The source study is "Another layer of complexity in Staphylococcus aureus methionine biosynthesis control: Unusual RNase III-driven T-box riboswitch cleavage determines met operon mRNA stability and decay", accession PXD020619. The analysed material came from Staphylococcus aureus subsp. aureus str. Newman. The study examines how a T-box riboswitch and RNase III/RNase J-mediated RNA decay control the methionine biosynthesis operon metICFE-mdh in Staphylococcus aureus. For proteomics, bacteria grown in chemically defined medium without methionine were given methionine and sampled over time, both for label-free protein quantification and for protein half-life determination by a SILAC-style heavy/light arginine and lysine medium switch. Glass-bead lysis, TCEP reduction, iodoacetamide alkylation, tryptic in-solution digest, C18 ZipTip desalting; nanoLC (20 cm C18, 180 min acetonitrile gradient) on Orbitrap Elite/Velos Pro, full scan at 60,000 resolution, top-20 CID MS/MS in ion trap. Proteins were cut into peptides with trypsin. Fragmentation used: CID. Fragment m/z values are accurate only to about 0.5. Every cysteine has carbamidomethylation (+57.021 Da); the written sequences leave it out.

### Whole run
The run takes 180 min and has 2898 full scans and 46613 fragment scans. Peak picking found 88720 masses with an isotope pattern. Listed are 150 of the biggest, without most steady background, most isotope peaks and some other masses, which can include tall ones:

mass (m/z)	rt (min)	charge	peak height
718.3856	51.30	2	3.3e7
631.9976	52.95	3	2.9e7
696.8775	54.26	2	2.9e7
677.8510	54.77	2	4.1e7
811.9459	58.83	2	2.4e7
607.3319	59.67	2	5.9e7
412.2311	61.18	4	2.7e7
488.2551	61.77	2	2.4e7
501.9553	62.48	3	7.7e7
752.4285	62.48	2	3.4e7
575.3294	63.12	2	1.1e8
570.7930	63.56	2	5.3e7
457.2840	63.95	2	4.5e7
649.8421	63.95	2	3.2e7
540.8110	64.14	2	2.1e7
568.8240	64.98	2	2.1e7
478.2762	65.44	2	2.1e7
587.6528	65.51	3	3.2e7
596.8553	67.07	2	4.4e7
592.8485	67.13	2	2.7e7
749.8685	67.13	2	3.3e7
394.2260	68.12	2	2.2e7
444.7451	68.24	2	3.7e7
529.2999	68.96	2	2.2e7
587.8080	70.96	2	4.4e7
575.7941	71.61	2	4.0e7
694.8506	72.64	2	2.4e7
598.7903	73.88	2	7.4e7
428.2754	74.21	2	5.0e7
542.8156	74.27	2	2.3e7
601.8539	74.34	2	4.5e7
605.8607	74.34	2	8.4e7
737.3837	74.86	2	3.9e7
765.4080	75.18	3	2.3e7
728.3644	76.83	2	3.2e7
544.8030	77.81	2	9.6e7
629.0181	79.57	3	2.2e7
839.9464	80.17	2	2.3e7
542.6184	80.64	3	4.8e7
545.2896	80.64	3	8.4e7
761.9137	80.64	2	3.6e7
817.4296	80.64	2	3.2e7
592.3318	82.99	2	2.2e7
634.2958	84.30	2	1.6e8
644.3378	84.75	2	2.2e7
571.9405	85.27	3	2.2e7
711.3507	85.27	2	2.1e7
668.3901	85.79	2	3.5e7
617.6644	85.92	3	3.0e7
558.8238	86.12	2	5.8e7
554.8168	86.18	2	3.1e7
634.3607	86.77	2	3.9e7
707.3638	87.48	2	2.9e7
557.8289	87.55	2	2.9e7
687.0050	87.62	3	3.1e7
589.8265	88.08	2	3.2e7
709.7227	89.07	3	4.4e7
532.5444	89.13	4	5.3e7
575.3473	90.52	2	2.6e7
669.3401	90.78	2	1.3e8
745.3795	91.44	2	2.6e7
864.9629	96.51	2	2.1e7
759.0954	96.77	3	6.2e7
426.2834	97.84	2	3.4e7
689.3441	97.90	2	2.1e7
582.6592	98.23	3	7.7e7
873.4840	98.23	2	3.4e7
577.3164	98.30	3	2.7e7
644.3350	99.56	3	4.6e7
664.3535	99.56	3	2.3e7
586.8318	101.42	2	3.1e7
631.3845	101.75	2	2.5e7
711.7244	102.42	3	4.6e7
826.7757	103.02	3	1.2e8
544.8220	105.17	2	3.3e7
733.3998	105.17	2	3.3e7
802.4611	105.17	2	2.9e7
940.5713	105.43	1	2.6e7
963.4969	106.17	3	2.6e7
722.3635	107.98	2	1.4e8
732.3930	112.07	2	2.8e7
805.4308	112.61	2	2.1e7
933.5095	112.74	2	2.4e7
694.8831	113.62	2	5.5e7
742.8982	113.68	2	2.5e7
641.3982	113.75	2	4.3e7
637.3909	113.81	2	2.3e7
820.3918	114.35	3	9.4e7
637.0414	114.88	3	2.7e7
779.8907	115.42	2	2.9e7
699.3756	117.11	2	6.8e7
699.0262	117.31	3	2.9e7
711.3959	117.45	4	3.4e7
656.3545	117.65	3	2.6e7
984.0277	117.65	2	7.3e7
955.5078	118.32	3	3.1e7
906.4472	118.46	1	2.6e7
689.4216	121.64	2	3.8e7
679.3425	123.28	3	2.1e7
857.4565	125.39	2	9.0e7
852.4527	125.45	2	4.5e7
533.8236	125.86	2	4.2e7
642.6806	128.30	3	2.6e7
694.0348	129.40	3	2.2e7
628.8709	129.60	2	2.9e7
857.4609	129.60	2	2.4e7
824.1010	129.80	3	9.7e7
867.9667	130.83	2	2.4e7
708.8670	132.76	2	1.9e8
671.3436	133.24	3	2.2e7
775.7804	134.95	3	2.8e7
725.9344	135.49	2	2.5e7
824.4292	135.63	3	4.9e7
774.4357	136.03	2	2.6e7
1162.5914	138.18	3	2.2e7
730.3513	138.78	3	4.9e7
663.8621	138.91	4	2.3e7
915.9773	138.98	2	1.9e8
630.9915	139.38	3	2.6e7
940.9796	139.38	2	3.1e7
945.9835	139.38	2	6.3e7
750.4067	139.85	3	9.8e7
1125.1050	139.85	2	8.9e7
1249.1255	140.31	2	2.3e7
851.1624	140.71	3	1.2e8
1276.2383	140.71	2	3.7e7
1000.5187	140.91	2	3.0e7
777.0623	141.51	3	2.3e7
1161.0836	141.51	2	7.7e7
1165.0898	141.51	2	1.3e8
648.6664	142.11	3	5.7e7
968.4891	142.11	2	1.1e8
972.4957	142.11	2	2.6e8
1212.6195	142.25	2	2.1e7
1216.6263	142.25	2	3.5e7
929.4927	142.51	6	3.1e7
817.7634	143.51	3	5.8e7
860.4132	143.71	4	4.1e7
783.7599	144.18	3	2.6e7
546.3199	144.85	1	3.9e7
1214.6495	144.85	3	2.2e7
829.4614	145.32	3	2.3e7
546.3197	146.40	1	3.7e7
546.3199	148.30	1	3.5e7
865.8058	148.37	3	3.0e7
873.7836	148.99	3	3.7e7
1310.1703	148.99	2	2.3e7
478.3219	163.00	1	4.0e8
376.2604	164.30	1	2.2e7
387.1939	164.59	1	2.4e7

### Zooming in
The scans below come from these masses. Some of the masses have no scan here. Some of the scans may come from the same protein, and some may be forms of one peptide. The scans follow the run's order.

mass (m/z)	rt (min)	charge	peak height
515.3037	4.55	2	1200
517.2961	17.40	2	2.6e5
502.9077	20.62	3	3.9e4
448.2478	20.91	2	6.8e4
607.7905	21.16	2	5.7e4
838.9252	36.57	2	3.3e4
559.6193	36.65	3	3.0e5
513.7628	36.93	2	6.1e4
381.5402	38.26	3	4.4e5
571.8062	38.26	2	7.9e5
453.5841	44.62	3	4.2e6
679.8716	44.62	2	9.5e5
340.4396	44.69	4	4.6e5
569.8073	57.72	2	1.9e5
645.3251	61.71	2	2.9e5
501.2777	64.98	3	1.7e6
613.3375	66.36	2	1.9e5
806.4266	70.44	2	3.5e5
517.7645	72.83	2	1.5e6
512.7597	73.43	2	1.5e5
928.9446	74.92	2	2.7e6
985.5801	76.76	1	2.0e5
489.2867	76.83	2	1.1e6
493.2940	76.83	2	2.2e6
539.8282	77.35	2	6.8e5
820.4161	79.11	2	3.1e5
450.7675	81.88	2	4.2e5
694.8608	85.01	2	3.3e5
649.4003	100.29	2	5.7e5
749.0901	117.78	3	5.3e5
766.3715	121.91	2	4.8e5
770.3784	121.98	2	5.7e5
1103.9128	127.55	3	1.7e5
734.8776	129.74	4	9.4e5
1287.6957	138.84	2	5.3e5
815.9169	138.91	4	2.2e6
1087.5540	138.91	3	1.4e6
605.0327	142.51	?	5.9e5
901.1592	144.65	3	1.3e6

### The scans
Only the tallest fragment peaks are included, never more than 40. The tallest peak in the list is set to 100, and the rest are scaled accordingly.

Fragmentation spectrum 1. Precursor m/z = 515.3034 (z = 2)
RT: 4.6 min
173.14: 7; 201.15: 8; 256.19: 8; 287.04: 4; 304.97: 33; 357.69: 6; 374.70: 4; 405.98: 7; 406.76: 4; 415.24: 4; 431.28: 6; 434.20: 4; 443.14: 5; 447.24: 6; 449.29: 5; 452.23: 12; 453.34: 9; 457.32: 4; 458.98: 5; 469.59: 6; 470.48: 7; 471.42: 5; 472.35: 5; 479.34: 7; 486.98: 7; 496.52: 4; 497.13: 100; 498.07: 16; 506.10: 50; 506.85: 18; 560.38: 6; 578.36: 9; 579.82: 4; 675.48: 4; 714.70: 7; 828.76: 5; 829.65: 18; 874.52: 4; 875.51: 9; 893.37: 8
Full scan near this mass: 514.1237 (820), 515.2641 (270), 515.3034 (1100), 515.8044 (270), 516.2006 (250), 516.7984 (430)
Explained peaks:
y4: 449.29
y5 +E: 578.36
y7 +DK[+8.0142]: 829.65
y7++: 415.24
b2 +SI: 201.15
b4 +DK[+8.0142]: 452.23
b8: 875.51
y4-H2O: 431.28
y5-H2O: 560.38
b4-H2O: 434.20
a2: 173.14
p-H2O++: 506.10
Candidate peptides: {"SIDK[+8.0142]ETGK[+8.0142]K[+8.0142]": "secure"}
Protein: Uncharacterized protein (NWMN_0860, A0A0H3K7T7)

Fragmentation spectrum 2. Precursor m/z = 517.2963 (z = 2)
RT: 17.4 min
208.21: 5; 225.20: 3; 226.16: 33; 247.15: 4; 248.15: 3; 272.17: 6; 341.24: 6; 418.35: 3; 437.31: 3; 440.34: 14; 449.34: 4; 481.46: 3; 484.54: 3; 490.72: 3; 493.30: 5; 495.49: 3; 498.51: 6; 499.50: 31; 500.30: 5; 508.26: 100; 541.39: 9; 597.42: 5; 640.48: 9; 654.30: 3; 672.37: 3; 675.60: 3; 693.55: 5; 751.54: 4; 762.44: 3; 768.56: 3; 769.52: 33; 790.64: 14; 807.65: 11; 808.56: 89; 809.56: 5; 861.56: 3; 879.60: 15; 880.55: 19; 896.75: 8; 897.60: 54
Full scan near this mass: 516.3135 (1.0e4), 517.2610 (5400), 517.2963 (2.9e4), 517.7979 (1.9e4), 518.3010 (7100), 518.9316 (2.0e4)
Explained peaks:
y2 +AK[+8.0142]: 226.16
y3 +D: 341.24
y4 +V: 440.34
y5 +T: 541.39
y6 +V: 640.48
y7 +E: 769.52
y8 +Q: 897.60
y8++: 449.34
b4: 493.30
b6 +TV: 693.55
b7 +D: 808.56
b8 +A: 879.60
y2-H2O: 208.21
y7-H2O: 751.54
y8-NH3: 880.55
b6-H2O: 675.60
b7-H2O: 790.64
b8-H2O: 861.56
p-H2O++: 508.26
b7 iso1: 809.56
Candidate peptides: {"K[+8.0142]QEVTVDAK[+8.0142]": "secure"}
Protein: Uncharacterized protein (NWMN_0364, A0A0H3K685)

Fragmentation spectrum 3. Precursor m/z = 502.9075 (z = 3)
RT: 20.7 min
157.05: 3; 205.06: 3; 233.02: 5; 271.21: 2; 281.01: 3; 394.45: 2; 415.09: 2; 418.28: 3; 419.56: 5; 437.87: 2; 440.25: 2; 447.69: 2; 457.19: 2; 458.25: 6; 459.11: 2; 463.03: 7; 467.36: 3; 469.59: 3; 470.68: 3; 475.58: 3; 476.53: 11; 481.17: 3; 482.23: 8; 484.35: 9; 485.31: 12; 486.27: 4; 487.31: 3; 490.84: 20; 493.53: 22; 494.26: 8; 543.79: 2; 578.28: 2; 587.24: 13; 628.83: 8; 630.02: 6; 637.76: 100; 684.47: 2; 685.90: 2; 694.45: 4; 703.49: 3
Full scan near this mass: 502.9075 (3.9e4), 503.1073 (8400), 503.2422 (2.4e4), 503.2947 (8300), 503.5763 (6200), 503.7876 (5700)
Explained peaks:
y4: 494.26
y7++ +PED: 418.28
y9++ +DK[+8.0142]: 543.79
y10++ +S: 587.24
y11++ +T: 637.76
y12++ +M: 703.49
b2 +TM: 233.02
a2: 205.06
Candidate peptides: {"TMTSDK[+8.0142]PEDNQPK[+8.0142]": "secure"}
Protein: Lytic regulatory protein (NWMN_2051, A0A0H3KE71)

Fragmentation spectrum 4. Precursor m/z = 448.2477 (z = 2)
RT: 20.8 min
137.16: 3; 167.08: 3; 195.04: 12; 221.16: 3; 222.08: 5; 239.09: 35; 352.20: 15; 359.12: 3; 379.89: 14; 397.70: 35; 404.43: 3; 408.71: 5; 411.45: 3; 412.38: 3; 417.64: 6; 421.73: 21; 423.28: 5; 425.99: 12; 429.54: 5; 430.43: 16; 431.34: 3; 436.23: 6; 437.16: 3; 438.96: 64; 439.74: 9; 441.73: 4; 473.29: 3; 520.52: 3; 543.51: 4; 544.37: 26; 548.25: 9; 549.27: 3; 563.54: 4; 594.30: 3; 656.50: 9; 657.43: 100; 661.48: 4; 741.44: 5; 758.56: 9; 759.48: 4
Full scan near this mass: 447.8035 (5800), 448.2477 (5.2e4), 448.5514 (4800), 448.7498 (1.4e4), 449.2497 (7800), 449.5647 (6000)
Explained peaks:
y3 +GFK[+8.0142]: 359.12
y4 +N: 473.29
y5 +A: 544.37
y6 +L: 657.43
y7++ +H: 397.70
b2 +TH: 239.09
b3 +L: 352.20
b4 +A: 423.28
b6 +NG: 594.30
b7 +F: 741.44
y1-H2O: 137.16
b2-H2O: 221.16
p-H2O++: 438.96
Candidate peptides: {"THLANGFK[+8.0142]": "secure"}
Protein: Lytic regulatory protein (NWMN_2051, A0A0H3KE71)

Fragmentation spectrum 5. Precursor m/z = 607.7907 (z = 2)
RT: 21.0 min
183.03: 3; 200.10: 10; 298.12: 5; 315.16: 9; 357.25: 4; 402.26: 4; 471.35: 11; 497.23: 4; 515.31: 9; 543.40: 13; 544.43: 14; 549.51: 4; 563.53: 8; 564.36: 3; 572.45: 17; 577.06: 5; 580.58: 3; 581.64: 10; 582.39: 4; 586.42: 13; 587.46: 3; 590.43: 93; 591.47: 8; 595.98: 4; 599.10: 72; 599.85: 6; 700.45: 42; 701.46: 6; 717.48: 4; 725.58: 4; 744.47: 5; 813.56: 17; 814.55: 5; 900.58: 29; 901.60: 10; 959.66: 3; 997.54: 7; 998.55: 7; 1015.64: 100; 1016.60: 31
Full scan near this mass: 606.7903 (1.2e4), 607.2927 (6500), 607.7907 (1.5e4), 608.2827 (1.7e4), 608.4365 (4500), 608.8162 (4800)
Explained peaks:
y3 +TTK[+8.0142]: 357.25
y4 +N: 471.35
y5 +D: 586.42
y6 +N: 700.45
y7 +L: 813.56
y8 +S: 900.58
y9 +D: 1015.64
y10++ +Q: 572.45
b2 +AQ: 200.10
b3 +D: 315.16
b4 +S: 402.26
b5 +L: 515.31
b7 +ND: 744.47
b9 +NT: 959.66
y9-H2O: 997.54
b3-NH3: 298.12
p-H2O++: 599.10
y5 iso1: 587.46
y6 iso1: 701.46
y7 iso1: 814.55
y8 iso1: 901.60
y9 iso1: 1016.60
Candidate peptides: {"AQDSLNDNTTK[+8.0142]": "secure"}
Protein: Lytic regulatory protein (NWMN_2051, A0A0H3KE71)

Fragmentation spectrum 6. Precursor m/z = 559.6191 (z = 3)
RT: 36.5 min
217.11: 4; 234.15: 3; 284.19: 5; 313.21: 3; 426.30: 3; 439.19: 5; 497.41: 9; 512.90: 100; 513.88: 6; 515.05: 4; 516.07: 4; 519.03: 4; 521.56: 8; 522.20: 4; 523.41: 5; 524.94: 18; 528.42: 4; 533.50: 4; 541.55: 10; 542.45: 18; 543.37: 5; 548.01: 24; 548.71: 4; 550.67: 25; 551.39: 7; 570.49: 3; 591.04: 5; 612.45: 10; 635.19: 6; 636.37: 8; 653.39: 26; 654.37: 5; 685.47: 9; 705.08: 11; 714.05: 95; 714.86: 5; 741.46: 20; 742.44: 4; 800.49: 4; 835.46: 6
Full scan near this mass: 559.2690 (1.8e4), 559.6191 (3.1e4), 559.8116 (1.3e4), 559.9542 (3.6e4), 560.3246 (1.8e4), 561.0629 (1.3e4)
Explained peaks:
y2 +QR[+10.0083]: 313.21
y3 +I: 426.30
y4 +A: 497.41
y5 +D: 612.45
y6 +E: 741.46
y8++ +FK[+8.0142]: 512.90
y9++ +D: 570.49
y11++ +TE: 685.47
y12++ +G: 714.05
b6: 653.39
b7 +F: 800.49
b9++ +K[+8.0142]E: 533.50
b10++ +D: 591.04
y12-H2O++: 705.08
b2-NH3: 234.15
b6-NH3: 636.37
b6 iso1: 654.37
y6 iso1: 742.44
Candidate peptides: {"NK[+8.0142]GTEDFK[+8.0142]EDAIQR[+10.0083]": "secure"}
Protein: Allophanate hydrolase subunit 2 (NWMN_0686, A0A0H3KF20)

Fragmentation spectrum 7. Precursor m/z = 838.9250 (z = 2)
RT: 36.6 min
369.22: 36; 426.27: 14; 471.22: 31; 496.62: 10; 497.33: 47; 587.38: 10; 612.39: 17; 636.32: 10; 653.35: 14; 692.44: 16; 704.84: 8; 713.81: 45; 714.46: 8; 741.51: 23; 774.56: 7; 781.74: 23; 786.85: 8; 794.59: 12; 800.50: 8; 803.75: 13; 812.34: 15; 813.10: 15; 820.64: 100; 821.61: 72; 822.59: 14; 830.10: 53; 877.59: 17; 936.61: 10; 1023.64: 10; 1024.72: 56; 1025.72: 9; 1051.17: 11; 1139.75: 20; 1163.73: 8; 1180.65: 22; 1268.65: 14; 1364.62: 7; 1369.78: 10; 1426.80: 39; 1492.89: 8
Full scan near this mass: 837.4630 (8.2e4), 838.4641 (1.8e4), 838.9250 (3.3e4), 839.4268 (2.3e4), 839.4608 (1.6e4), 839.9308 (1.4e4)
Same neutral mass as scan 6, at another charge and at about the same time. Recurring here: that scan's b6, b7, y3, y4, y5, y6 and y12++.
Explained peaks:
y3 +IQR[+10.0083]: 426.27
y4 +A: 497.33
y5 +D: 612.39
y6 +E: 741.51
y7 +K[+8.0142]: 877.59
y8 +F: 1024.72
y9 +D: 1139.75
y10 +E: 1268.65
y11 +T: 1369.78
y12 +G: 1426.80
y12++: 713.81
b6: 653.35
b7 +F: 800.50
b8 +K[+8.0142]: 936.61
b10 +ED: 1180.65
b12 +AI: 1364.62
b13 +Q: 1492.89
b6-NH3: 636.32
b10-NH3: 1163.73
p-H2O++: 830.10
y8 iso1: 1025.72
Candidate peptides: {"NK[+8.0142]GTEDFK[+8.0142]EDAIQR[+10.0083]": "secure"}
Protein: Allophanate hydrolase subunit 2 (NWMN_0686, A0A0H3KF20)

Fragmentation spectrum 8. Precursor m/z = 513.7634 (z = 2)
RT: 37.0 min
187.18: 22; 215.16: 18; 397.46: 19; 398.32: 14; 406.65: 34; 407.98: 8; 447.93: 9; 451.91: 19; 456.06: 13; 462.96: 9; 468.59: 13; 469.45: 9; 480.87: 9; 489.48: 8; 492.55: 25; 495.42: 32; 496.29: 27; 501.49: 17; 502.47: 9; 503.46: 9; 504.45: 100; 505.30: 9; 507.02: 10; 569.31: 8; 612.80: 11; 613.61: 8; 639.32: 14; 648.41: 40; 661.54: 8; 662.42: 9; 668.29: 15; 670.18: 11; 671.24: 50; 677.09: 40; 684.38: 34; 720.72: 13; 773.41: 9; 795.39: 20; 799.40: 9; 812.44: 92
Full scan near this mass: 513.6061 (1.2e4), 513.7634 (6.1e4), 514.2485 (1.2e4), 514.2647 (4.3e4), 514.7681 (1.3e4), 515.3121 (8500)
Explained peaks:
y3 +EIK[+8.0142]: 397.46
y5 +GD: 569.31
y6 +D: 684.38
y7 +Q: 812.44
y7++: 406.65
b2 +TL: 215.16
y7-NH3: 795.39
a2: 187.18
p-H2O++: 504.45
Candidate peptides: {"TLQDGDEIK[+8.0142]": "secure"}
Protein: Allophanate hydrolase subunit 2 (NWMN_0686, A0A0H3KF20)

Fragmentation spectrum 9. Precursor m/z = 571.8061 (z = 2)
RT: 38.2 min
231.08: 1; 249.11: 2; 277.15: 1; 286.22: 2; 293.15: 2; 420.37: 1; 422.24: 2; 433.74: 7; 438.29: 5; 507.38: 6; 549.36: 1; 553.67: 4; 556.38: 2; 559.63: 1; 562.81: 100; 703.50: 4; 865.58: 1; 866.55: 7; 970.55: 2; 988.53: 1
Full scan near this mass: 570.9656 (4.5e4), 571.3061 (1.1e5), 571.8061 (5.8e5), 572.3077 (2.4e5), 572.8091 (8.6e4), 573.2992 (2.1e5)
Explained peaks:
y4: 438.29
y6 +EK[+8.0142]: 703.50
y7 +Y: 866.55
y7++: 433.74
y8++ +F: 507.38
b2 +EF: 277.15
b8: 988.53
y5-H2O: 556.38
b3-H2O: 422.24
b8-H2O: 970.55
a2: 249.11
p-H2O++: 562.81
Candidate peptides: {"EFYEK[+8.0142]PSVK[+8.0142]": "secure"}
Protein: Small ribosomal subunit protein bS21 (rpsU, A6QHB8)

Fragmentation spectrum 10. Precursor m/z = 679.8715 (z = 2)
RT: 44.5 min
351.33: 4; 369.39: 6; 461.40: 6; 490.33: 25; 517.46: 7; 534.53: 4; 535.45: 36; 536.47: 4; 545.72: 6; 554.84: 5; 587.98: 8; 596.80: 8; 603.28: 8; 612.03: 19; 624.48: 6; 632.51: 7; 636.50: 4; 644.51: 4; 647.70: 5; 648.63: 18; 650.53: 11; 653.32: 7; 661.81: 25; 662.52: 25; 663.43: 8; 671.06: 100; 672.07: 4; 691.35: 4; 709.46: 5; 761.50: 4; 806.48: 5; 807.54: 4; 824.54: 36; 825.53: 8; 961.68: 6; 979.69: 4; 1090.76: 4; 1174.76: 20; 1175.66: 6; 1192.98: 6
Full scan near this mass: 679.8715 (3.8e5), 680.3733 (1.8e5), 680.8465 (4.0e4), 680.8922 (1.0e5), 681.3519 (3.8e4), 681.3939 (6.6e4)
Explained peaks:
y2 +R[+10.0083]R[+10.0083]: 351.33
y4 +AL: 535.45
y5 +D: 650.53
y8 +SLE: 979.69
y8++: 490.33
y10++ +NE: 612.03
b6: 709.46
b7 +D: 824.54
b10 +ALR[+10.0083]: 1174.76
y4-H2O: 517.46
y5-H2O: 632.51
y6-H2O: 761.50
y8-H2O: 961.68
y9-H2O: 1090.76
b6-H2O: 691.35
b7-H2O: 806.48
p-H2O++: 671.06
y4 iso1: 536.47
b7 iso1: 825.53
b10 iso1: 1175.66
Candidate peptides: {"K[+8.0142]NESLEDALR[+10.0083]R[+10.0083]": "secure"}
Protein: Small ribosomal subunit protein bS21 (rpsU, A6QHB8)

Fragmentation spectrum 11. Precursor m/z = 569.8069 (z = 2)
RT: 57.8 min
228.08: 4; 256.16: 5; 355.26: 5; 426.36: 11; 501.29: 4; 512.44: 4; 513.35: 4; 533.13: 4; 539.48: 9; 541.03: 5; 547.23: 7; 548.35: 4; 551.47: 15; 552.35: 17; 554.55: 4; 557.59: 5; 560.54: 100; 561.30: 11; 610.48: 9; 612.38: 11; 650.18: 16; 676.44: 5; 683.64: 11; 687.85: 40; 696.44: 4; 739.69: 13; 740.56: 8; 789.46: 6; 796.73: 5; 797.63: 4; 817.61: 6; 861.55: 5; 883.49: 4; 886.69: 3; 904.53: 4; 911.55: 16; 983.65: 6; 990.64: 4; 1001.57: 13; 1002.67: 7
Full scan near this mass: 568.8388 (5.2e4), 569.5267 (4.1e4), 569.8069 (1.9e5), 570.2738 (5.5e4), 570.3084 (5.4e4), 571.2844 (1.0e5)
Explained peaks:
y2 +AR[+10.0083]: 256.16
y3 +V: 355.26
y4 +A: 426.36
y5 +L: 539.48
y6 +A: 610.48
y7 +E: 739.69
y9 +GD: 911.55
b2 +LN: 228.08
b9: 883.49
b7-NH3: 696.44
a5: 501.29
p-H2O++: 560.54
Candidate peptides: {"LNGDEALAVAR[+10.0083]": "secure"}
Protein: Uncharacterized protein (NWMN_0925, A0A0H3K807)

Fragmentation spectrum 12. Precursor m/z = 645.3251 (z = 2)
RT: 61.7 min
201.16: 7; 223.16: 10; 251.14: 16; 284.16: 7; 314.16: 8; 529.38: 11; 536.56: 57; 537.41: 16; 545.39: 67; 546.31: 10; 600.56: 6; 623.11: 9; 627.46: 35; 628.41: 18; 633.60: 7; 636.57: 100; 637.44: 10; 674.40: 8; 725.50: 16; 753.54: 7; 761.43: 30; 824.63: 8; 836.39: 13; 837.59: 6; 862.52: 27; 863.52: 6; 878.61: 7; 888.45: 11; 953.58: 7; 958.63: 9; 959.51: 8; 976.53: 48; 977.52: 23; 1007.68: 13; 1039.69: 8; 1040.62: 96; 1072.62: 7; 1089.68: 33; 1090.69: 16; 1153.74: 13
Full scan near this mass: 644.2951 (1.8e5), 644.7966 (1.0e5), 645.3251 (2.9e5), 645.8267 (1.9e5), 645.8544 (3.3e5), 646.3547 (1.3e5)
Explained peaks:
y2 +EK[+8.0142]: 284.16
y4 +DF: 546.31
y5 +Q: 674.40
y6 +S: 761.43
y7 +T: 862.52
y8 +N: 976.53
y9 +I: 1089.68
y9++: 545.39
b2 +SI: 201.16
b3 +I: 314.16
b5 +NT: 529.38
y9-NH3: 1072.62
y9-H2O++: 536.56
p-H2O++: 636.57
y7 iso1: 863.52
y8 iso1: 977.52
y9 iso1: 1090.69
Candidate peptides: {"SIINTSQDFEK[+8.0142]": "secure"}
Protein: Primosomal protein DnaI (dnaI, A0A0H3K8Y4)

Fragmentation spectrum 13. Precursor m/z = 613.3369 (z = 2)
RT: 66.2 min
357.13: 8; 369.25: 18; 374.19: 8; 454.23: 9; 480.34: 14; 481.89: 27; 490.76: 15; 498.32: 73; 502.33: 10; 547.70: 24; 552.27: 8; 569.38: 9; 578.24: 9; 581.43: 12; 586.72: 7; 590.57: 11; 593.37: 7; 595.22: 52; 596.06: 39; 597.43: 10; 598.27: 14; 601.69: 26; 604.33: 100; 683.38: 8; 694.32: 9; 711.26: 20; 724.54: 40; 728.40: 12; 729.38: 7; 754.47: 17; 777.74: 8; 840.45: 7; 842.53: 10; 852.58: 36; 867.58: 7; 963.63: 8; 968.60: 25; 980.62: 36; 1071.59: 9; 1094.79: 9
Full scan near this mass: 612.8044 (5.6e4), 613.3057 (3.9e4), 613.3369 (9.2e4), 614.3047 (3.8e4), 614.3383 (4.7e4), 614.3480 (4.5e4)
Explained peaks:
y3 +TLK[+8.0142]: 369.25
y4 +E: 498.32
y6 +LI: 724.54
y7 +Q: 852.58
y8 +Q: 980.62
y8++: 490.76
y9 +N: 1094.79
b3 +MNQ: 374.19
b4 +Q: 502.33
b6 +LI: 728.40
b9 +ETL: 1071.59
y4-H2O: 480.34
y5-H2O: 593.37
y8-NH3: 963.63
b3-NH3: 357.13
b5-NH3: 598.27
b7-NH3: 840.45
p-H2O++: 604.33
b6 iso1: 729.38
Candidate peptides: {"MNQQLIETLK[+8.0142]": "secure"}
Protein: Peptidase M20 dimerisation domain-containing protein (NWMN_0047, A0A0H3K5J0)

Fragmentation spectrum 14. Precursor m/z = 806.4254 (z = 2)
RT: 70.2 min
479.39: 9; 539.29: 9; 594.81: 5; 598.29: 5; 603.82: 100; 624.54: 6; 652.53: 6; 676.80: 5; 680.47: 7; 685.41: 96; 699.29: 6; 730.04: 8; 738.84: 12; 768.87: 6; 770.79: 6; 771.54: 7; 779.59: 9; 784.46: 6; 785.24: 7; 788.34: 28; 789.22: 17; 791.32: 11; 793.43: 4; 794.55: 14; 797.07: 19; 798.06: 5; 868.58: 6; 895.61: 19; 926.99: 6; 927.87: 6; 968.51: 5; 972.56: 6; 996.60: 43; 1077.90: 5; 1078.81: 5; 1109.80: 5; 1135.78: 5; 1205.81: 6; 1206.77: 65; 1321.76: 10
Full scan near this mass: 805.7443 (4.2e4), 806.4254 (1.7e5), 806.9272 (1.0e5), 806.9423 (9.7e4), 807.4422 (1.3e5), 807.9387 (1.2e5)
Explained peaks:
y4: 479.39
y6 +NS: 680.47
y7 +N: 794.55
y8 +T: 895.61
y9 +T: 996.60
y10 +I: 1109.80
y11 +P: 1206.77
y11++: 603.82
y12++ +Y: 685.41
b5-H2O: 598.29
Candidate peptides: {"EIYPITTNNSPNLK[+8.0142]": "secure"}
Protein: Staphylococcal tandem lipoprotein (lpl9nm, A0A0H3K710)

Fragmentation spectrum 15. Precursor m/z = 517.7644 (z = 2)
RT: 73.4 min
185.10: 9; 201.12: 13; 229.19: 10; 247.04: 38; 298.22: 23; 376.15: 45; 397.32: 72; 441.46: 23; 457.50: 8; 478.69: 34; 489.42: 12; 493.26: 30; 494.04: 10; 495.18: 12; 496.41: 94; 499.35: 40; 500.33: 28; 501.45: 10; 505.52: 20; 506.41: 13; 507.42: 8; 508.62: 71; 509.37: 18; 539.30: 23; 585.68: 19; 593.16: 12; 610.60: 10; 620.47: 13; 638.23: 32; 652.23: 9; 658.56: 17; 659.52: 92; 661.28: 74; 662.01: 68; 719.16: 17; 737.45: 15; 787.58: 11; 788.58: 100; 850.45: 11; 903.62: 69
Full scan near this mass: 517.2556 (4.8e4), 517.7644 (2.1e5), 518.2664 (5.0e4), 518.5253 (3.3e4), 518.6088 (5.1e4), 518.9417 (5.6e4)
Explained peaks:
y1 +R[+10.0083]: 185.10
y2 +L: 298.22
y3 +V: 397.32
y4 +V: 496.41
y5 +Y: 659.52
y6 +E: 788.58
y7 +D: 903.62
b2 +MD: 247.04
b3 +E: 376.15
b4 +Y: 539.30
b5 +V: 638.23
b6 +V: 737.45
b7 +L: 850.45
b2-H2O: 229.19
p-H2O++: 508.62
Candidate peptides: {"MDEYVVLR[+10.0083]": "secure"}
Protein: NAD dependent epimerase/dehydratase family protein (NWMN_2341, A0A0H3KIN8)

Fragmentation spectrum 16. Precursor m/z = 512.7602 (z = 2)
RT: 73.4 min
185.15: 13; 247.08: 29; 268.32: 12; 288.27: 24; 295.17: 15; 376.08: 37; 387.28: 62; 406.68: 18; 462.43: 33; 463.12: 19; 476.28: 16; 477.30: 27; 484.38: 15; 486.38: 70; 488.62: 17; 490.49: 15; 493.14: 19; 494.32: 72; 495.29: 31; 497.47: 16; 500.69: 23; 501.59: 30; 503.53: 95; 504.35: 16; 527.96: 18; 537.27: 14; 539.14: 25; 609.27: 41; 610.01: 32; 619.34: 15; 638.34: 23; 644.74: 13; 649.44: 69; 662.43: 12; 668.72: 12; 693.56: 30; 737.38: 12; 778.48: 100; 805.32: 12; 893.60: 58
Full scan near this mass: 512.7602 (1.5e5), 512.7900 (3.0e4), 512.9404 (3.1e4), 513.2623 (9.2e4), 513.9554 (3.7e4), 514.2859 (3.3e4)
Compared with scan 15, this peptide measures about 10.01 Da lighter. The peaks in common include scan 15's b2, b3, b4, b5 and b6. Shifted by that mass: that scan's y2 to 288.27, y3 to 387.28, y4 to 486.38, y5 to 649.44, y6 to 778.48.
Explained peaks:
y2 +LR: 288.27
y3 +V: 387.28
y4 +V: 486.38
y5 +Y: 649.44
y6 +E: 778.48
y7 +D: 893.60
b2 +MD: 247.08
b3 +E: 376.08
b4 +Y: 539.14
b5 +V: 638.34
b6 +V: 737.38
p-H2O++: 503.53
Candidate peptides: {"MDEYVVLR": "secure"}
Protein: NAD dependent epimerase/dehydratase family protein (NWMN_2341, A0A0H3KIN8)

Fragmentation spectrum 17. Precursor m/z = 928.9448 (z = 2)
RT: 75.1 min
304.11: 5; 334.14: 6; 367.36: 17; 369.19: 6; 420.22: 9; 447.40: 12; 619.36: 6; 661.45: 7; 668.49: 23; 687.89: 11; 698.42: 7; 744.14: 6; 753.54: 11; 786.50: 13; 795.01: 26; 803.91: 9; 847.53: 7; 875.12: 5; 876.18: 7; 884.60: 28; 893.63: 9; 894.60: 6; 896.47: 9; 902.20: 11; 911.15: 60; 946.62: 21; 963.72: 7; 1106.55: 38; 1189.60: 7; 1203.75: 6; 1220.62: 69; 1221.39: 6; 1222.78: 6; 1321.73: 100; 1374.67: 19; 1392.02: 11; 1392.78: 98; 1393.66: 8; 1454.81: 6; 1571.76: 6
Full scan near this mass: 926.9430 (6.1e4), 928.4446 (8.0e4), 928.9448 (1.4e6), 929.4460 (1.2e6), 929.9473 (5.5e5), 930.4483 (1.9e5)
Explained peaks:
y3 +VIK[+8.0142]: 367.36
y6 +TAE: 668.49
y8 +YD: 946.62
y9 +C: 1106.55
y10 +N: 1220.62
y11 +T: 1321.73
y11++: 661.45
y12 +A: 1392.78
y13++ +I: 753.54
y14++ +T: 803.91
y15++ +S: 847.53
b10: 1189.60
y10-NH3: 1203.75
y12-H2O: 1374.67
y12-H2O++: 687.89
y14-H2O++: 795.01
b3-H2O: 334.14
b4-H2O: 447.40
b6-H2O: 619.36
b14-H2O: 1571.76
y12 iso1: 1393.66
Candidate peptides: {"YSTIATNCYDTAEVIK[+8.0142]": "secure"}
Protein: Uncharacterized protein (NWMN_1196, A0A0H3KG60)

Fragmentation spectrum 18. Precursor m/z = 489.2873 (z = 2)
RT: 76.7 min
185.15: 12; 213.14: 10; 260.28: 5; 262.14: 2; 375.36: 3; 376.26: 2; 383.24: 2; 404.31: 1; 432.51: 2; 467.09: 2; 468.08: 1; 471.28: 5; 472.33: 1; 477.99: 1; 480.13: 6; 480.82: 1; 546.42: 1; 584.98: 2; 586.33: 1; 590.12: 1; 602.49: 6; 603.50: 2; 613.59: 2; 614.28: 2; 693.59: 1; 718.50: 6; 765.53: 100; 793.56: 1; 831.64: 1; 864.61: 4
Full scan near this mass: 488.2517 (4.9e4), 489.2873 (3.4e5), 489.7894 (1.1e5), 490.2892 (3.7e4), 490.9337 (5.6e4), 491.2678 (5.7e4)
Explained peaks:
y2 +LK: 260.28
y3 +D: 375.36
y5 +NI: 602.49
y6 +Y: 765.53
y7 +V: 864.61
b2 +LV: 213.14
b6: 718.50
y4-NH3: 471.28
a2: 185.15
Candidate peptides: {"LVYNIDLK": "secure"}
Protein: Uncharacterized protein (NWMN_0364, A0A0H3K685)

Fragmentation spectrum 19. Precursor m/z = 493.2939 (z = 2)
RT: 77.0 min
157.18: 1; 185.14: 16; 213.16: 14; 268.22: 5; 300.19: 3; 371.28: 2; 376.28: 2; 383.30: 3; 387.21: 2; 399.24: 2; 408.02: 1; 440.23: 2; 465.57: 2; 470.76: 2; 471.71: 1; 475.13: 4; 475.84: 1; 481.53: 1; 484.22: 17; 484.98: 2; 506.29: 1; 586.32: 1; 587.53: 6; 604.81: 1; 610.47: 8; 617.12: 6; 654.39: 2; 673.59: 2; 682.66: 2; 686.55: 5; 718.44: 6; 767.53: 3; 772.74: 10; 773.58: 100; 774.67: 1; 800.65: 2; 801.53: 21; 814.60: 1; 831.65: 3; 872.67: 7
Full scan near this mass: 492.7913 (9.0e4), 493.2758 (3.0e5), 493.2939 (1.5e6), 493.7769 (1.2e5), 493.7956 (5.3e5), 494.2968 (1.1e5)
Against scan 18, the neutral mass is about 8.01 Da heavier. The peaks in common include that scan's b2 and b6. Moved by the same mass: that scan's y2 to 268.22, y3 to 383.30, y5 to 610.47, y6 to 773.58, y7 to 872.67.
Explained peaks:
y2 +LK[+8.0142]: 268.22
y3 +D: 383.30
y5 +NI: 610.47
y6 +Y: 773.58
y7 +V: 872.67
b2 +LV: 213.16
b6: 718.44
b7 +L: 831.65
a2: 185.14
p-H2O++: 484.22
y6 iso1: 774.67
Candidate peptides: {"LVYNIDLK[+8.0142]": "secure"}
Protein: Uncharacterized protein (NWMN_0364, A0A0H3K685)

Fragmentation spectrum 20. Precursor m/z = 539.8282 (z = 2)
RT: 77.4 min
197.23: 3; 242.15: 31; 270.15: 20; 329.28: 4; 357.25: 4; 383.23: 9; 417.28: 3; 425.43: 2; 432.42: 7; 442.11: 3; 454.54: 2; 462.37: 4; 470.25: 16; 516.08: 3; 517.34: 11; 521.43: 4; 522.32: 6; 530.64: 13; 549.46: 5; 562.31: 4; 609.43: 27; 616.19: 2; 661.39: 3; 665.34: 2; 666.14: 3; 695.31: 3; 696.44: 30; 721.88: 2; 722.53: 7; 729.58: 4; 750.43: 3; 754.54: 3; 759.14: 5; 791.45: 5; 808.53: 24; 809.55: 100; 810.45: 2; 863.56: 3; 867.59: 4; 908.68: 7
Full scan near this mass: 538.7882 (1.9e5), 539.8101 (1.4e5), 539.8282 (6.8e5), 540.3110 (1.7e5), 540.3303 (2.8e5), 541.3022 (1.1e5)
Explained peaks:
y2 +DK[+8.0142]: 270.15
y3 +L: 383.23
y5 +II: 609.43
b4: 470.25
b6 +II: 696.44
b7 +L: 809.55
b7-H2O: 791.45
p-H2O++: 530.64
b7 iso1: 810.45
Candidate peptides: {"K[+8.0142]ADFIILDK[+8.0142]": "favoured"}
Protein: Amidohydrolase (QU38_01500, A0AA40JPS7), if the peptide is right

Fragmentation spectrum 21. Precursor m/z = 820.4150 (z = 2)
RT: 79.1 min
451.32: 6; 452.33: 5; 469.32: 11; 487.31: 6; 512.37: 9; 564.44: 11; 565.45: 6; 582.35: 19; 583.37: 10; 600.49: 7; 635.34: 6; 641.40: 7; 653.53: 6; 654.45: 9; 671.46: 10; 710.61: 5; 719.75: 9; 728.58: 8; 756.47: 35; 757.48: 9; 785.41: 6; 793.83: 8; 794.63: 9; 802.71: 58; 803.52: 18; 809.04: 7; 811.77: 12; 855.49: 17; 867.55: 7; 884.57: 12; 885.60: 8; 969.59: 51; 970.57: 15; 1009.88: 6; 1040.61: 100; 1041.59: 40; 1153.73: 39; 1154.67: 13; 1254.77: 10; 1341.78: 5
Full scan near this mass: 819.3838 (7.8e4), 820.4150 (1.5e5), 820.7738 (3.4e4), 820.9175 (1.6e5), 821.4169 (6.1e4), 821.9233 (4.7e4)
Explained peaks:
y4: 512.37
y5 +E: 641.40
y6 +D: 756.47
y7 +V: 855.49
y8 +N: 969.59
y9 +A: 1040.61
y10 +I: 1153.73
y11 +T: 1254.77
y12 +S: 1341.78
y13++ +N: 728.58
b5: 487.31
b6 +I: 600.49
b7 +A: 671.46
b8 +N: 785.41
b9 +V: 884.57
b5-H2O: 469.32
b6-H2O: 582.35
b7-H2O: 653.53
b7-NH3: 654.45
b9-NH3: 867.55
p-H2O++: 811.77
y6 iso1: 757.48
b9 iso1: 885.60
y8 iso1: 970.57
y9 iso1: 1041.59
y10 iso1: 1154.67
Candidate peptides: {"ALNSTIANVDEDIEK[+8.0142]": "secure"}
Protein: Uncharacterized protein (NWMN_0369, A0A0H3K690)

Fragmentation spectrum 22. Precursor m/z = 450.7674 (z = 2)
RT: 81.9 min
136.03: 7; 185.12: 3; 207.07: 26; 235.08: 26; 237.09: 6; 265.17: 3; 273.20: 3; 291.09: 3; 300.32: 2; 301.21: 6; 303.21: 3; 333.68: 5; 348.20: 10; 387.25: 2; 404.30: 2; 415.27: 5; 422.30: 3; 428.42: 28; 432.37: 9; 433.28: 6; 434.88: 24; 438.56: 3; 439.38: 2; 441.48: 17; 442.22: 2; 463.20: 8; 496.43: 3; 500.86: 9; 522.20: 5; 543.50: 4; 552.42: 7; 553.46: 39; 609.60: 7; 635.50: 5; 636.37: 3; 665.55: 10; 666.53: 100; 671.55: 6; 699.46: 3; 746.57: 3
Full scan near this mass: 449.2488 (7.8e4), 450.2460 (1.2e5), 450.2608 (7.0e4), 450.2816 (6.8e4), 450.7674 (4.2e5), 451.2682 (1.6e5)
Explained peaks:
y4: 496.43
y5 +G: 553.46
y6 +I: 666.53
y7++ +Y: 415.27
b2 +AY: 235.08
b3 +I: 348.20
b7: 746.57
b4-H2O: 387.25
a2: 207.07
imm Y: 136.03
Candidate peptides: {"AYIGDILK[+8.0142]": "secure"}
Protein: NAD dependent epimerase/dehydratase family protein (NWMN_2341, A0A0H3KIN8)

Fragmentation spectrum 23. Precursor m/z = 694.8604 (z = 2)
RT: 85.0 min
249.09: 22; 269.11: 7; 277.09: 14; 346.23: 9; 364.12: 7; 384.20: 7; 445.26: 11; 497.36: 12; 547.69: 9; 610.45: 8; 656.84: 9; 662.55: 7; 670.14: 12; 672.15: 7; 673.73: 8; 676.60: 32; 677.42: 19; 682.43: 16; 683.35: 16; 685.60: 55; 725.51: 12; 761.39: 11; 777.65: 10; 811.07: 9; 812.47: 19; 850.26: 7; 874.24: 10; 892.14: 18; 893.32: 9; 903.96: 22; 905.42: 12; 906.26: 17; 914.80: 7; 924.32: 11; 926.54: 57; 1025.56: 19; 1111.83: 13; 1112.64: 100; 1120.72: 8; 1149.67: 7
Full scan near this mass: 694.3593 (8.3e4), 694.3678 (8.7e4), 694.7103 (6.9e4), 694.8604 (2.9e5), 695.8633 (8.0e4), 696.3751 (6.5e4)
Explained peaks:
y2 +NK[+8.0142]: 269.11
y3 +D: 384.20
y4 +L: 497.36
y5 +I: 610.45
y6 +D: 725.51
y7 +S: 812.47
y8 +N: 926.54
y9 +V: 1025.56
y10 +S: 1112.64
b2 +YL: 277.09
b3 +S: 364.12
b10: 1120.72
b3-H2O: 346.23
b4-H2O: 445.26
b7-H2O: 761.39
a2: 249.09
p-H2O++: 685.60
Candidate peptides: {"YLSVNSDILDNK[+8.0142]": "secure"}
Protein: Uncharacterized protein (NWMN_0369, A0A0H3K690)

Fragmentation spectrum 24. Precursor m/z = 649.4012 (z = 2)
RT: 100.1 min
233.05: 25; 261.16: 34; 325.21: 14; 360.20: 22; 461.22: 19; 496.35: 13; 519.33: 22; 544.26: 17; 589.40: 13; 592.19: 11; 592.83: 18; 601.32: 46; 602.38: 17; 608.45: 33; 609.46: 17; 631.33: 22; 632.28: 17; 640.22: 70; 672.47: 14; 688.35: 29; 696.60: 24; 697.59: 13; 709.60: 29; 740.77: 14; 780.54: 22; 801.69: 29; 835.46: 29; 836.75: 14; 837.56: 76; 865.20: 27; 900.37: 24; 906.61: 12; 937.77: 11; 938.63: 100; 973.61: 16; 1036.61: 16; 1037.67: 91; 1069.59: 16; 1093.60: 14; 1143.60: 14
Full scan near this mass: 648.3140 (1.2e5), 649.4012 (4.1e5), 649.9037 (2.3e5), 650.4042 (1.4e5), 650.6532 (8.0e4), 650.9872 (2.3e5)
Explained peaks:
y3 +GIK[+8.0142]: 325.21
y6 +GLI: 608.45
y7 +T: 709.60
y8 +A: 780.54
y9 +G: 837.56
y10 +T: 938.63
y11 +V: 1037.67
y11++: 519.33
y12++ +F: 592.83
b2 +IF: 261.16
b3 +V: 360.20
b4 +T: 461.22
b6 +GA: 589.40
b10: 973.61
b12 +GI: 1143.60
b7-H2O: 672.47
a2: 233.05
p-H2O++: 640.22
y6 iso1: 609.46
Candidate peptides: {"IFVTGATGLIGIK[+8.0142]": "secure"}
Protein: NAD dependent epimerase/dehydratase family protein (NWMN_2341, A0A0H3KIN8)

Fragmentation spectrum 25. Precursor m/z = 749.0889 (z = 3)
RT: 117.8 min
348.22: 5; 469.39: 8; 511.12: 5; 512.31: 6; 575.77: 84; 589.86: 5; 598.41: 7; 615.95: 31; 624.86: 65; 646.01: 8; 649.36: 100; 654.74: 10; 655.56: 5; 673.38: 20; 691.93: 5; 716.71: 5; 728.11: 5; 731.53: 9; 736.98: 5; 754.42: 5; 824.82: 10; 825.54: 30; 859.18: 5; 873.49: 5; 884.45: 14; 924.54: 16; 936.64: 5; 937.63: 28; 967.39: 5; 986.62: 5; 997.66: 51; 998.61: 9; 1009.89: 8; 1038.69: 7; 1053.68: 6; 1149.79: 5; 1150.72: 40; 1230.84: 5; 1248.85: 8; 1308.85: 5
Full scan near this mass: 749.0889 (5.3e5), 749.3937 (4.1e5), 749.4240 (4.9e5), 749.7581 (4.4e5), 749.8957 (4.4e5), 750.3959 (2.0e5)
Explained peaks:
y8: 937.63
y8++: 469.39
y9 +T: 1038.69
y11 +PL: 1248.85
y11++: 624.86
b8: 884.45
b9 +I: 997.66
b12 +PLT: 1308.85
b12++: 654.74
y11-H2O: 1230.84
y11-H2O++: 615.95
b7-NH3: 754.42
b12-H2O++: 646.01
b9 iso1: 998.61
Candidate peptides: {"VINHYGSLIPLTPLDNSLLR[+10.0083]": "uncertain"}
Protein: Uncharacterized protein (NWMN_0925, A0A0H3K807), if the peptide is right

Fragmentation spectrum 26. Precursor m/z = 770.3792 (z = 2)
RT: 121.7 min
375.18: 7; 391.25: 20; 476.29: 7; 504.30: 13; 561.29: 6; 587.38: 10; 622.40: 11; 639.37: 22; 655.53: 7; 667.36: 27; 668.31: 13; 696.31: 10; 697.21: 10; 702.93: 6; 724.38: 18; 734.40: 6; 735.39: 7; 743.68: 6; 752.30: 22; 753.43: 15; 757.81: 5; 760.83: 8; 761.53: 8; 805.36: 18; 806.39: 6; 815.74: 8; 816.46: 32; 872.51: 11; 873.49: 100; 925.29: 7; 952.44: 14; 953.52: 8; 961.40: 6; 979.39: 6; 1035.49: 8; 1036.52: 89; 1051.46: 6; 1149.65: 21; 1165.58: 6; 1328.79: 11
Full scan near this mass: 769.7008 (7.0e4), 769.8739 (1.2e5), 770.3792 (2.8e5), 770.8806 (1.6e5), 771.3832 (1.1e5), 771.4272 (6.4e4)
Explained peaks:
y3 +YGK[+8.0142]: 375.18
y4 +W: 561.29
y7 +PGT: 816.46
y8 +G: 873.49
y9 +Y: 1036.52
y10 +L: 1149.65
y12++ +GW: 697.21
b3 +FGW: 391.25
b4 +L: 504.30
b5 +Y: 667.36
b6 +G: 724.38
b9 +PGT: 979.39
b10 +W: 1165.58
b11 +Y: 1328.79
b9-H2O: 961.40
a4: 476.29
a5: 639.37
p-H2O++: 761.53
b5 iso1: 668.31
Candidate peptides: {"FGWLYGPGTWYGK[+8.0142]": "secure"}
Protein: NAD dependent epimerase/dehydratase family protein (NWMN_2341, A0A0H3KIN8)

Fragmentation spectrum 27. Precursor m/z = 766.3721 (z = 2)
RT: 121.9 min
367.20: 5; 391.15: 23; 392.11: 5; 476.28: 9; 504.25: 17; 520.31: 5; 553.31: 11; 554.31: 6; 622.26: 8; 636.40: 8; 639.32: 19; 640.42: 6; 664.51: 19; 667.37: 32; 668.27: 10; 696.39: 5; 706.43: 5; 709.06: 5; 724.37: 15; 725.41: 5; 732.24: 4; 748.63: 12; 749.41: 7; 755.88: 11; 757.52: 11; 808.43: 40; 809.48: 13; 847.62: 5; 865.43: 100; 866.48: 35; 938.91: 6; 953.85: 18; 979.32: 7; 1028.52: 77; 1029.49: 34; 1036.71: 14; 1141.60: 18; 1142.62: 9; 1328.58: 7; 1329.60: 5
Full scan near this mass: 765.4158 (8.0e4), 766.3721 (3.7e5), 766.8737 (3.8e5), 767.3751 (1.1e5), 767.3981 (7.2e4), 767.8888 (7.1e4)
Compared with scan 26, the neutral mass is about 8.01 Da lighter. Recurring here: that scan's b3, b4, b5, b6 and b11. Shifted by that mass: scan 26's y3 to 367.20, y4 to 553.31, y7 to 808.43, y8 to 865.43, y9 to 1028.52.
Explained peaks:
y3 +YGK: 367.20
y4 +W: 553.31
y7 +PGT: 808.43
y8 +G: 865.43
y9 +Y: 1028.52
y10 +L: 1141.60
y11++ +W: 664.51
b3 +FGW: 391.15
b4 +L: 504.25
b5 +Y: 667.37
b6 +G: 724.37
b11: 1328.58
y5-H2O: 636.40
b6-H2O: 706.43
a4: 476.28
a5: 639.32
a6: 696.39
p-H2O++: 757.52
b3 iso1: 392.11
b5 iso1: 668.27
b6 iso1: 725.41
y7 iso1: 809.48
y8 iso1: 866.48
y9 iso1: 1029.49
y10 iso1: 1142.62
b11 iso1: 1329.60
Candidate peptides: {"FGWLYGPGTWYGK": "secure"}
Protein: NAD dependent epimerase/dehydratase family protein (NWMN_2341, A0A0H3KIN8)

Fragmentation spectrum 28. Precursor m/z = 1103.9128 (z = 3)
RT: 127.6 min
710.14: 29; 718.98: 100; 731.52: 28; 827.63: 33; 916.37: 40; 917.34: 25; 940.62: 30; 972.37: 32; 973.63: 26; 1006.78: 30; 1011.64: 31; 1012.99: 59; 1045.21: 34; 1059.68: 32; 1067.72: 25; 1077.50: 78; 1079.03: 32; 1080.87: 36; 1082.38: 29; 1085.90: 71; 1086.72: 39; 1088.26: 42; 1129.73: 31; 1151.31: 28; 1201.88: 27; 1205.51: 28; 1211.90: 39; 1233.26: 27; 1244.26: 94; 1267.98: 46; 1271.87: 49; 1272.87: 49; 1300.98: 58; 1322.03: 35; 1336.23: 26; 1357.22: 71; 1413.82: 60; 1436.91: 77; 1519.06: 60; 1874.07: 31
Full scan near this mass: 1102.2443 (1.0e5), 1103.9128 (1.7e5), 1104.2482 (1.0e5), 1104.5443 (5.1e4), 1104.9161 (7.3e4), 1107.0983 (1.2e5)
Explained peaks:
y7: 827.63
y8 +I: 940.62
y11 +IGT: 1211.90
y13 +PQ: 1436.91
y20++: 1129.73
y22++ +ND: 1244.26
y23++ +L: 1300.98
y24++ +L: 1357.22
y25++ +I: 1413.82
y27++ +PI: 1519.06
b17: 1874.07
b23-H2O++: 1233.26
Candidate peptides: {"DGTPIILLNDHYTLGSYPQIGTIASYHLTK[+8.0142]": "probable"}
Protein: Allophanate hydrolase subunit 2 (NWMN_0686, A0A0H3KF20)

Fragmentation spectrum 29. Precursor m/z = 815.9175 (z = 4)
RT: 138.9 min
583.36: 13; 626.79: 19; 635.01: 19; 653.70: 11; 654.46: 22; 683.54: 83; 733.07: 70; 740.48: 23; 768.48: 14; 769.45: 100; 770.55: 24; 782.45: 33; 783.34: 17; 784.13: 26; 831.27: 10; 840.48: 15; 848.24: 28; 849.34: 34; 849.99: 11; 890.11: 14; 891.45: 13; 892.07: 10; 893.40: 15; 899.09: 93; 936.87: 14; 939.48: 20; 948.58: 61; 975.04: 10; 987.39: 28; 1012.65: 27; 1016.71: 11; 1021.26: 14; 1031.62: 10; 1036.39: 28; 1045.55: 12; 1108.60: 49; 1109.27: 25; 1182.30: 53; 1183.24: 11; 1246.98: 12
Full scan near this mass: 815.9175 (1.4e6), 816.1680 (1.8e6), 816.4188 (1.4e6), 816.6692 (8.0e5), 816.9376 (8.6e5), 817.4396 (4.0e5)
Explained peaks:
y5: 583.36
y6 +A: 654.46
y9 +FED: 1045.55
y11++ +SK[+8.0142]: 635.01
y13++ +NP: 740.48
y14++ +S: 784.13
y15++ +M: 849.34
y16++ +V: 899.09
b13++: 733.07
b14++ +V: 782.45
b15++ +M: 848.24
b16++ +S: 891.45
b20++: 1108.60
b21++ +F: 1182.30
b26+++: 975.04
b19-H2O++: 1031.62
b12++ or y12++: 683.54
y7 or b7: 769.45
y17++ or b17++: 948.58
y22++ or b22++: 1246.98
Candidate peptides: {"SINIDPEK[+8.0142]FAELVVMSNPSK[+8.0142]FEDAEDIAK[+8.0142]": "secure"}
Protein: Uncharacterized protein (NWMN_1196, A0A0H3KG60)

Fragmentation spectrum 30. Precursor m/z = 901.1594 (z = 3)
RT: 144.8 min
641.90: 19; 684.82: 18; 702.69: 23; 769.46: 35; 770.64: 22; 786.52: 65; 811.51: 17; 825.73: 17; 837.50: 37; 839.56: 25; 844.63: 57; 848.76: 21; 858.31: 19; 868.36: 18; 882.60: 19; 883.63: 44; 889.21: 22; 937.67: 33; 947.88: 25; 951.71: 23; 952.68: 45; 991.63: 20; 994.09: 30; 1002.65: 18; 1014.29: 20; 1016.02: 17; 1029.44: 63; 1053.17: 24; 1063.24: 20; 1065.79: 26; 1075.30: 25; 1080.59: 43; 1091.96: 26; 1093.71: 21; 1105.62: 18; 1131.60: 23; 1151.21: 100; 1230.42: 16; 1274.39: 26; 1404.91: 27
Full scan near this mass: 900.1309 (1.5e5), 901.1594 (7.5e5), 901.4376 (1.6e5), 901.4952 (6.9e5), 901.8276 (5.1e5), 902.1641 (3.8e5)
Explained peaks:
y7: 839.56
y8 +I: 952.68
y9 +I: 1065.79
y12 +PEI: 1404.91
y14++ +FK[+8.0142]: 844.63
y16++ +AD: 937.67
y17++ +L: 994.09
y18++ +A: 1029.44
y19++ +Q: 1093.71
y20++ +D: 1151.21
b19++: 1053.17
b23++: 1274.39
b8-NH3: 811.51
b9-NH3: 882.60
Candidate peptides: {"ADTIDQALADFK[+8.0142]PEIIINQITDLK[+8.0142]": "secure"}
Protein: NAD dependent epimerase/dehydratase family protein (NWMN_2341, A0A0H3KIN8)

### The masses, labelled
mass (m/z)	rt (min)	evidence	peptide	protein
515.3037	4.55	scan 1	SIDK[+8.0142]ETGK[+8.0142]K[+8.0142]	Uncharacterized protein (A0A0H3K7T7)
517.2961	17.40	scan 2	K[+8.0142]QEVTVDAK[+8.0142]	Uncharacterized protein (A0A0H3K685)
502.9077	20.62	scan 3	TMTSDK[+8.0142]PEDNQPK[+8.0142]	Lytic regulatory protein (A0A0H3KE71)
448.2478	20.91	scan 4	THLANGFK[+8.0142]	Lytic regulatory protein (A0A0H3KE71)
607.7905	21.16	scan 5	AQDSLNDNTTK[+8.0142]	Lytic regulatory protein (A0A0H3KE71)
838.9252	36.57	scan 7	NK[+8.0142]GTEDFK[+8.0142]EDAIQR[+10.0083]	Allophanate hydrolase subunit 2 (A0A0H3KF20)
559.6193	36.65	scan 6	NK[+8.0142]GTEDFK[+8.0142]EDAIQR[+10.0083]	Allophanate hydrolase subunit 2 (A0A0H3KF20)
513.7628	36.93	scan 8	TLQDGDEIK[+8.0142]	Allophanate hydrolase subunit 2 (A0A0H3KF20)
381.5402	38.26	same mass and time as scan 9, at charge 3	EFYEK[+8.0142]PSVK[+8.0142]	rpsU
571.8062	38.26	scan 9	EFYEK[+8.0142]PSVK[+8.0142]	rpsU
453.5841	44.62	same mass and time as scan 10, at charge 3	K[+8.0142]NESLEDALR[+10.0083]R[+10.0083]	rpsU
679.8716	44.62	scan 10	K[+8.0142]NESLEDALR[+10.0083]R[+10.0083]	rpsU
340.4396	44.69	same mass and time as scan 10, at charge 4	K[+8.0142]NESLEDALR[+10.0083]R[+10.0083]	rpsU
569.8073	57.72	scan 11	LNGDEALAVAR[+10.0083]	Uncharacterized protein (A0A0H3K807)
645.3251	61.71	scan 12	SIINTSQDFEK[+8.0142]	dnaI
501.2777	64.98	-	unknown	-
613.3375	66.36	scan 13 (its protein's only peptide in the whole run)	MNQQLIETLK[+8.0142]	Peptidase M20 dimerisation domain-containing protein (A0A0H3K5J0) (rests on one peptide)
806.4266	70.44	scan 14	EIYPITTNNSPNLK[+8.0142]	lpl9nm
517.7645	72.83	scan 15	MDEYVVLR[+10.0083]	NAD dependent epimerase/dehydratase family protein (A0A0H3KIN8)
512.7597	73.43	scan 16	MDEYVVLR	NAD dependent epimerase/dehydratase family protein (A0A0H3KIN8)
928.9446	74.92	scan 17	YSTIATNCYDTAEVIK[+8.0142]	Uncharacterized protein (A0A0H3KG60)
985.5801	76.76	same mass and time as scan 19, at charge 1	LVYNIDLK[+8.0142]	Uncharacterized protein (A0A0H3K685)
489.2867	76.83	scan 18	LVYNIDLK	Uncharacterized protein (A0A0H3K685)
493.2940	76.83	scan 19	LVYNIDLK[+8.0142]	Uncharacterized protein (A0A0H3K685)
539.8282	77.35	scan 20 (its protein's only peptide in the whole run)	K[+8.0142]ADFIILDK[+8.0142] (uncertain)	Amidohydrolase (A0AA40JPS7), if the peptide is right (rests on one peptide)
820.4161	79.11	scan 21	ALNSTIANVDEDIEK[+8.0142]	Uncharacterized protein (A0A0H3K690)
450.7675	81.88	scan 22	AYIGDILK[+8.0142]	NAD dependent epimerase/dehydratase family protein (A0A0H3KIN8)
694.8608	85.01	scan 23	YLSVNSDILDNK[+8.0142]	Uncharacterized protein (A0A0H3K690)
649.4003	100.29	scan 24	IFVTGATGLIGIK[+8.0142]	NAD dependent epimerase/dehydratase family protein (A0A0H3KIN8)
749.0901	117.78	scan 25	VINHYGSLIPLTPLDNSLLR[+10.0083] (uncertain)	Uncharacterized protein (A0A0H3K807), if the peptide is right
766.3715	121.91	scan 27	FGWLYGPGTWYGK	NAD dependent epimerase/dehydratase family protein (A0A0H3KIN8)
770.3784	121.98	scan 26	FGWLYGPGTWYGK[+8.0142]	NAD dependent epimerase/dehydratase family protein (A0A0H3KIN8)
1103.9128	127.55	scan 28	DGTPIILLNDHYTLGSYPQIGTIASYHLTK[+8.0142]	Allophanate hydrolase subunit 2 (A0A0H3KF20)
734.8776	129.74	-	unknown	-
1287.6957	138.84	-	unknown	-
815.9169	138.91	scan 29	SINIDPEK[+8.0142]FAELVVMSNPSK[+8.0142]FEDAEDIAK[+8.0142]	Uncharacterized protein (A0A0H3KG60)
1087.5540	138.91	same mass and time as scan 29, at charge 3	SINIDPEK[+8.0142]FAELVVMSNPSK[+8.0142]FEDAEDIAK[+8.0142]	Uncharacterized protein (A0A0H3KG60)
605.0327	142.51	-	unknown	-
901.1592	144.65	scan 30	ADTIDQALADFK[+8.0142]PEIIINQITDLK[+8.0142]	NAD dependent epimerase/dehydratase family protein (A0A0H3KIN8)

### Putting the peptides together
- Scans 2, 18 and 19: 2 peptides of Uncharacterized protein (NWMN_0364, A0A0H3K685). These scans cover residues 159-166 and 171-179 of its 190 residues.
- Scans 3, 4 and 5: 3 peptides of Lytic regulatory protein (NWMN_2051, A0A0H3KE71). These scans cover residues 211-218 and 340-363 of its 363 residues.
- Scans 6, 7, 8 and 28: 3 peptides of Allophanate hydrolase subunit 2 (NWMN_0686, A0A0H3KF20). These scans cover residues 144-152, 197-210 and 257-286 of its 334 residues.
- Scans 9 and 10: 2 peptides of Small ribosomal subunit protein bS21 (rpsU, A6QHB8). These scans cover residues 8-18 and 36-44 of its 58 residues.
- Scans 15, 16, 22, 24, 26, 27 and 30: 5 peptides of NAD dependent epimerase/dehydratase family protein (NWMN_2341, A0A0H3KIN8). These scans cover residues 4-16, 48-79 and 156-176 of its 283 residues.
- Scans 17 and 29: 2 peptides of Uncharacterized protein (NWMN_1196, A0A0H3KG60). These scans cover residues 2-30 and 46-61 of its 71 residues.
- Scans 21 and 23: 2 peptides of Uncharacterized protein (NWMN_0369, A0A0H3K690). These scans cover residues 72-83 and 148-162 of its 208 residues.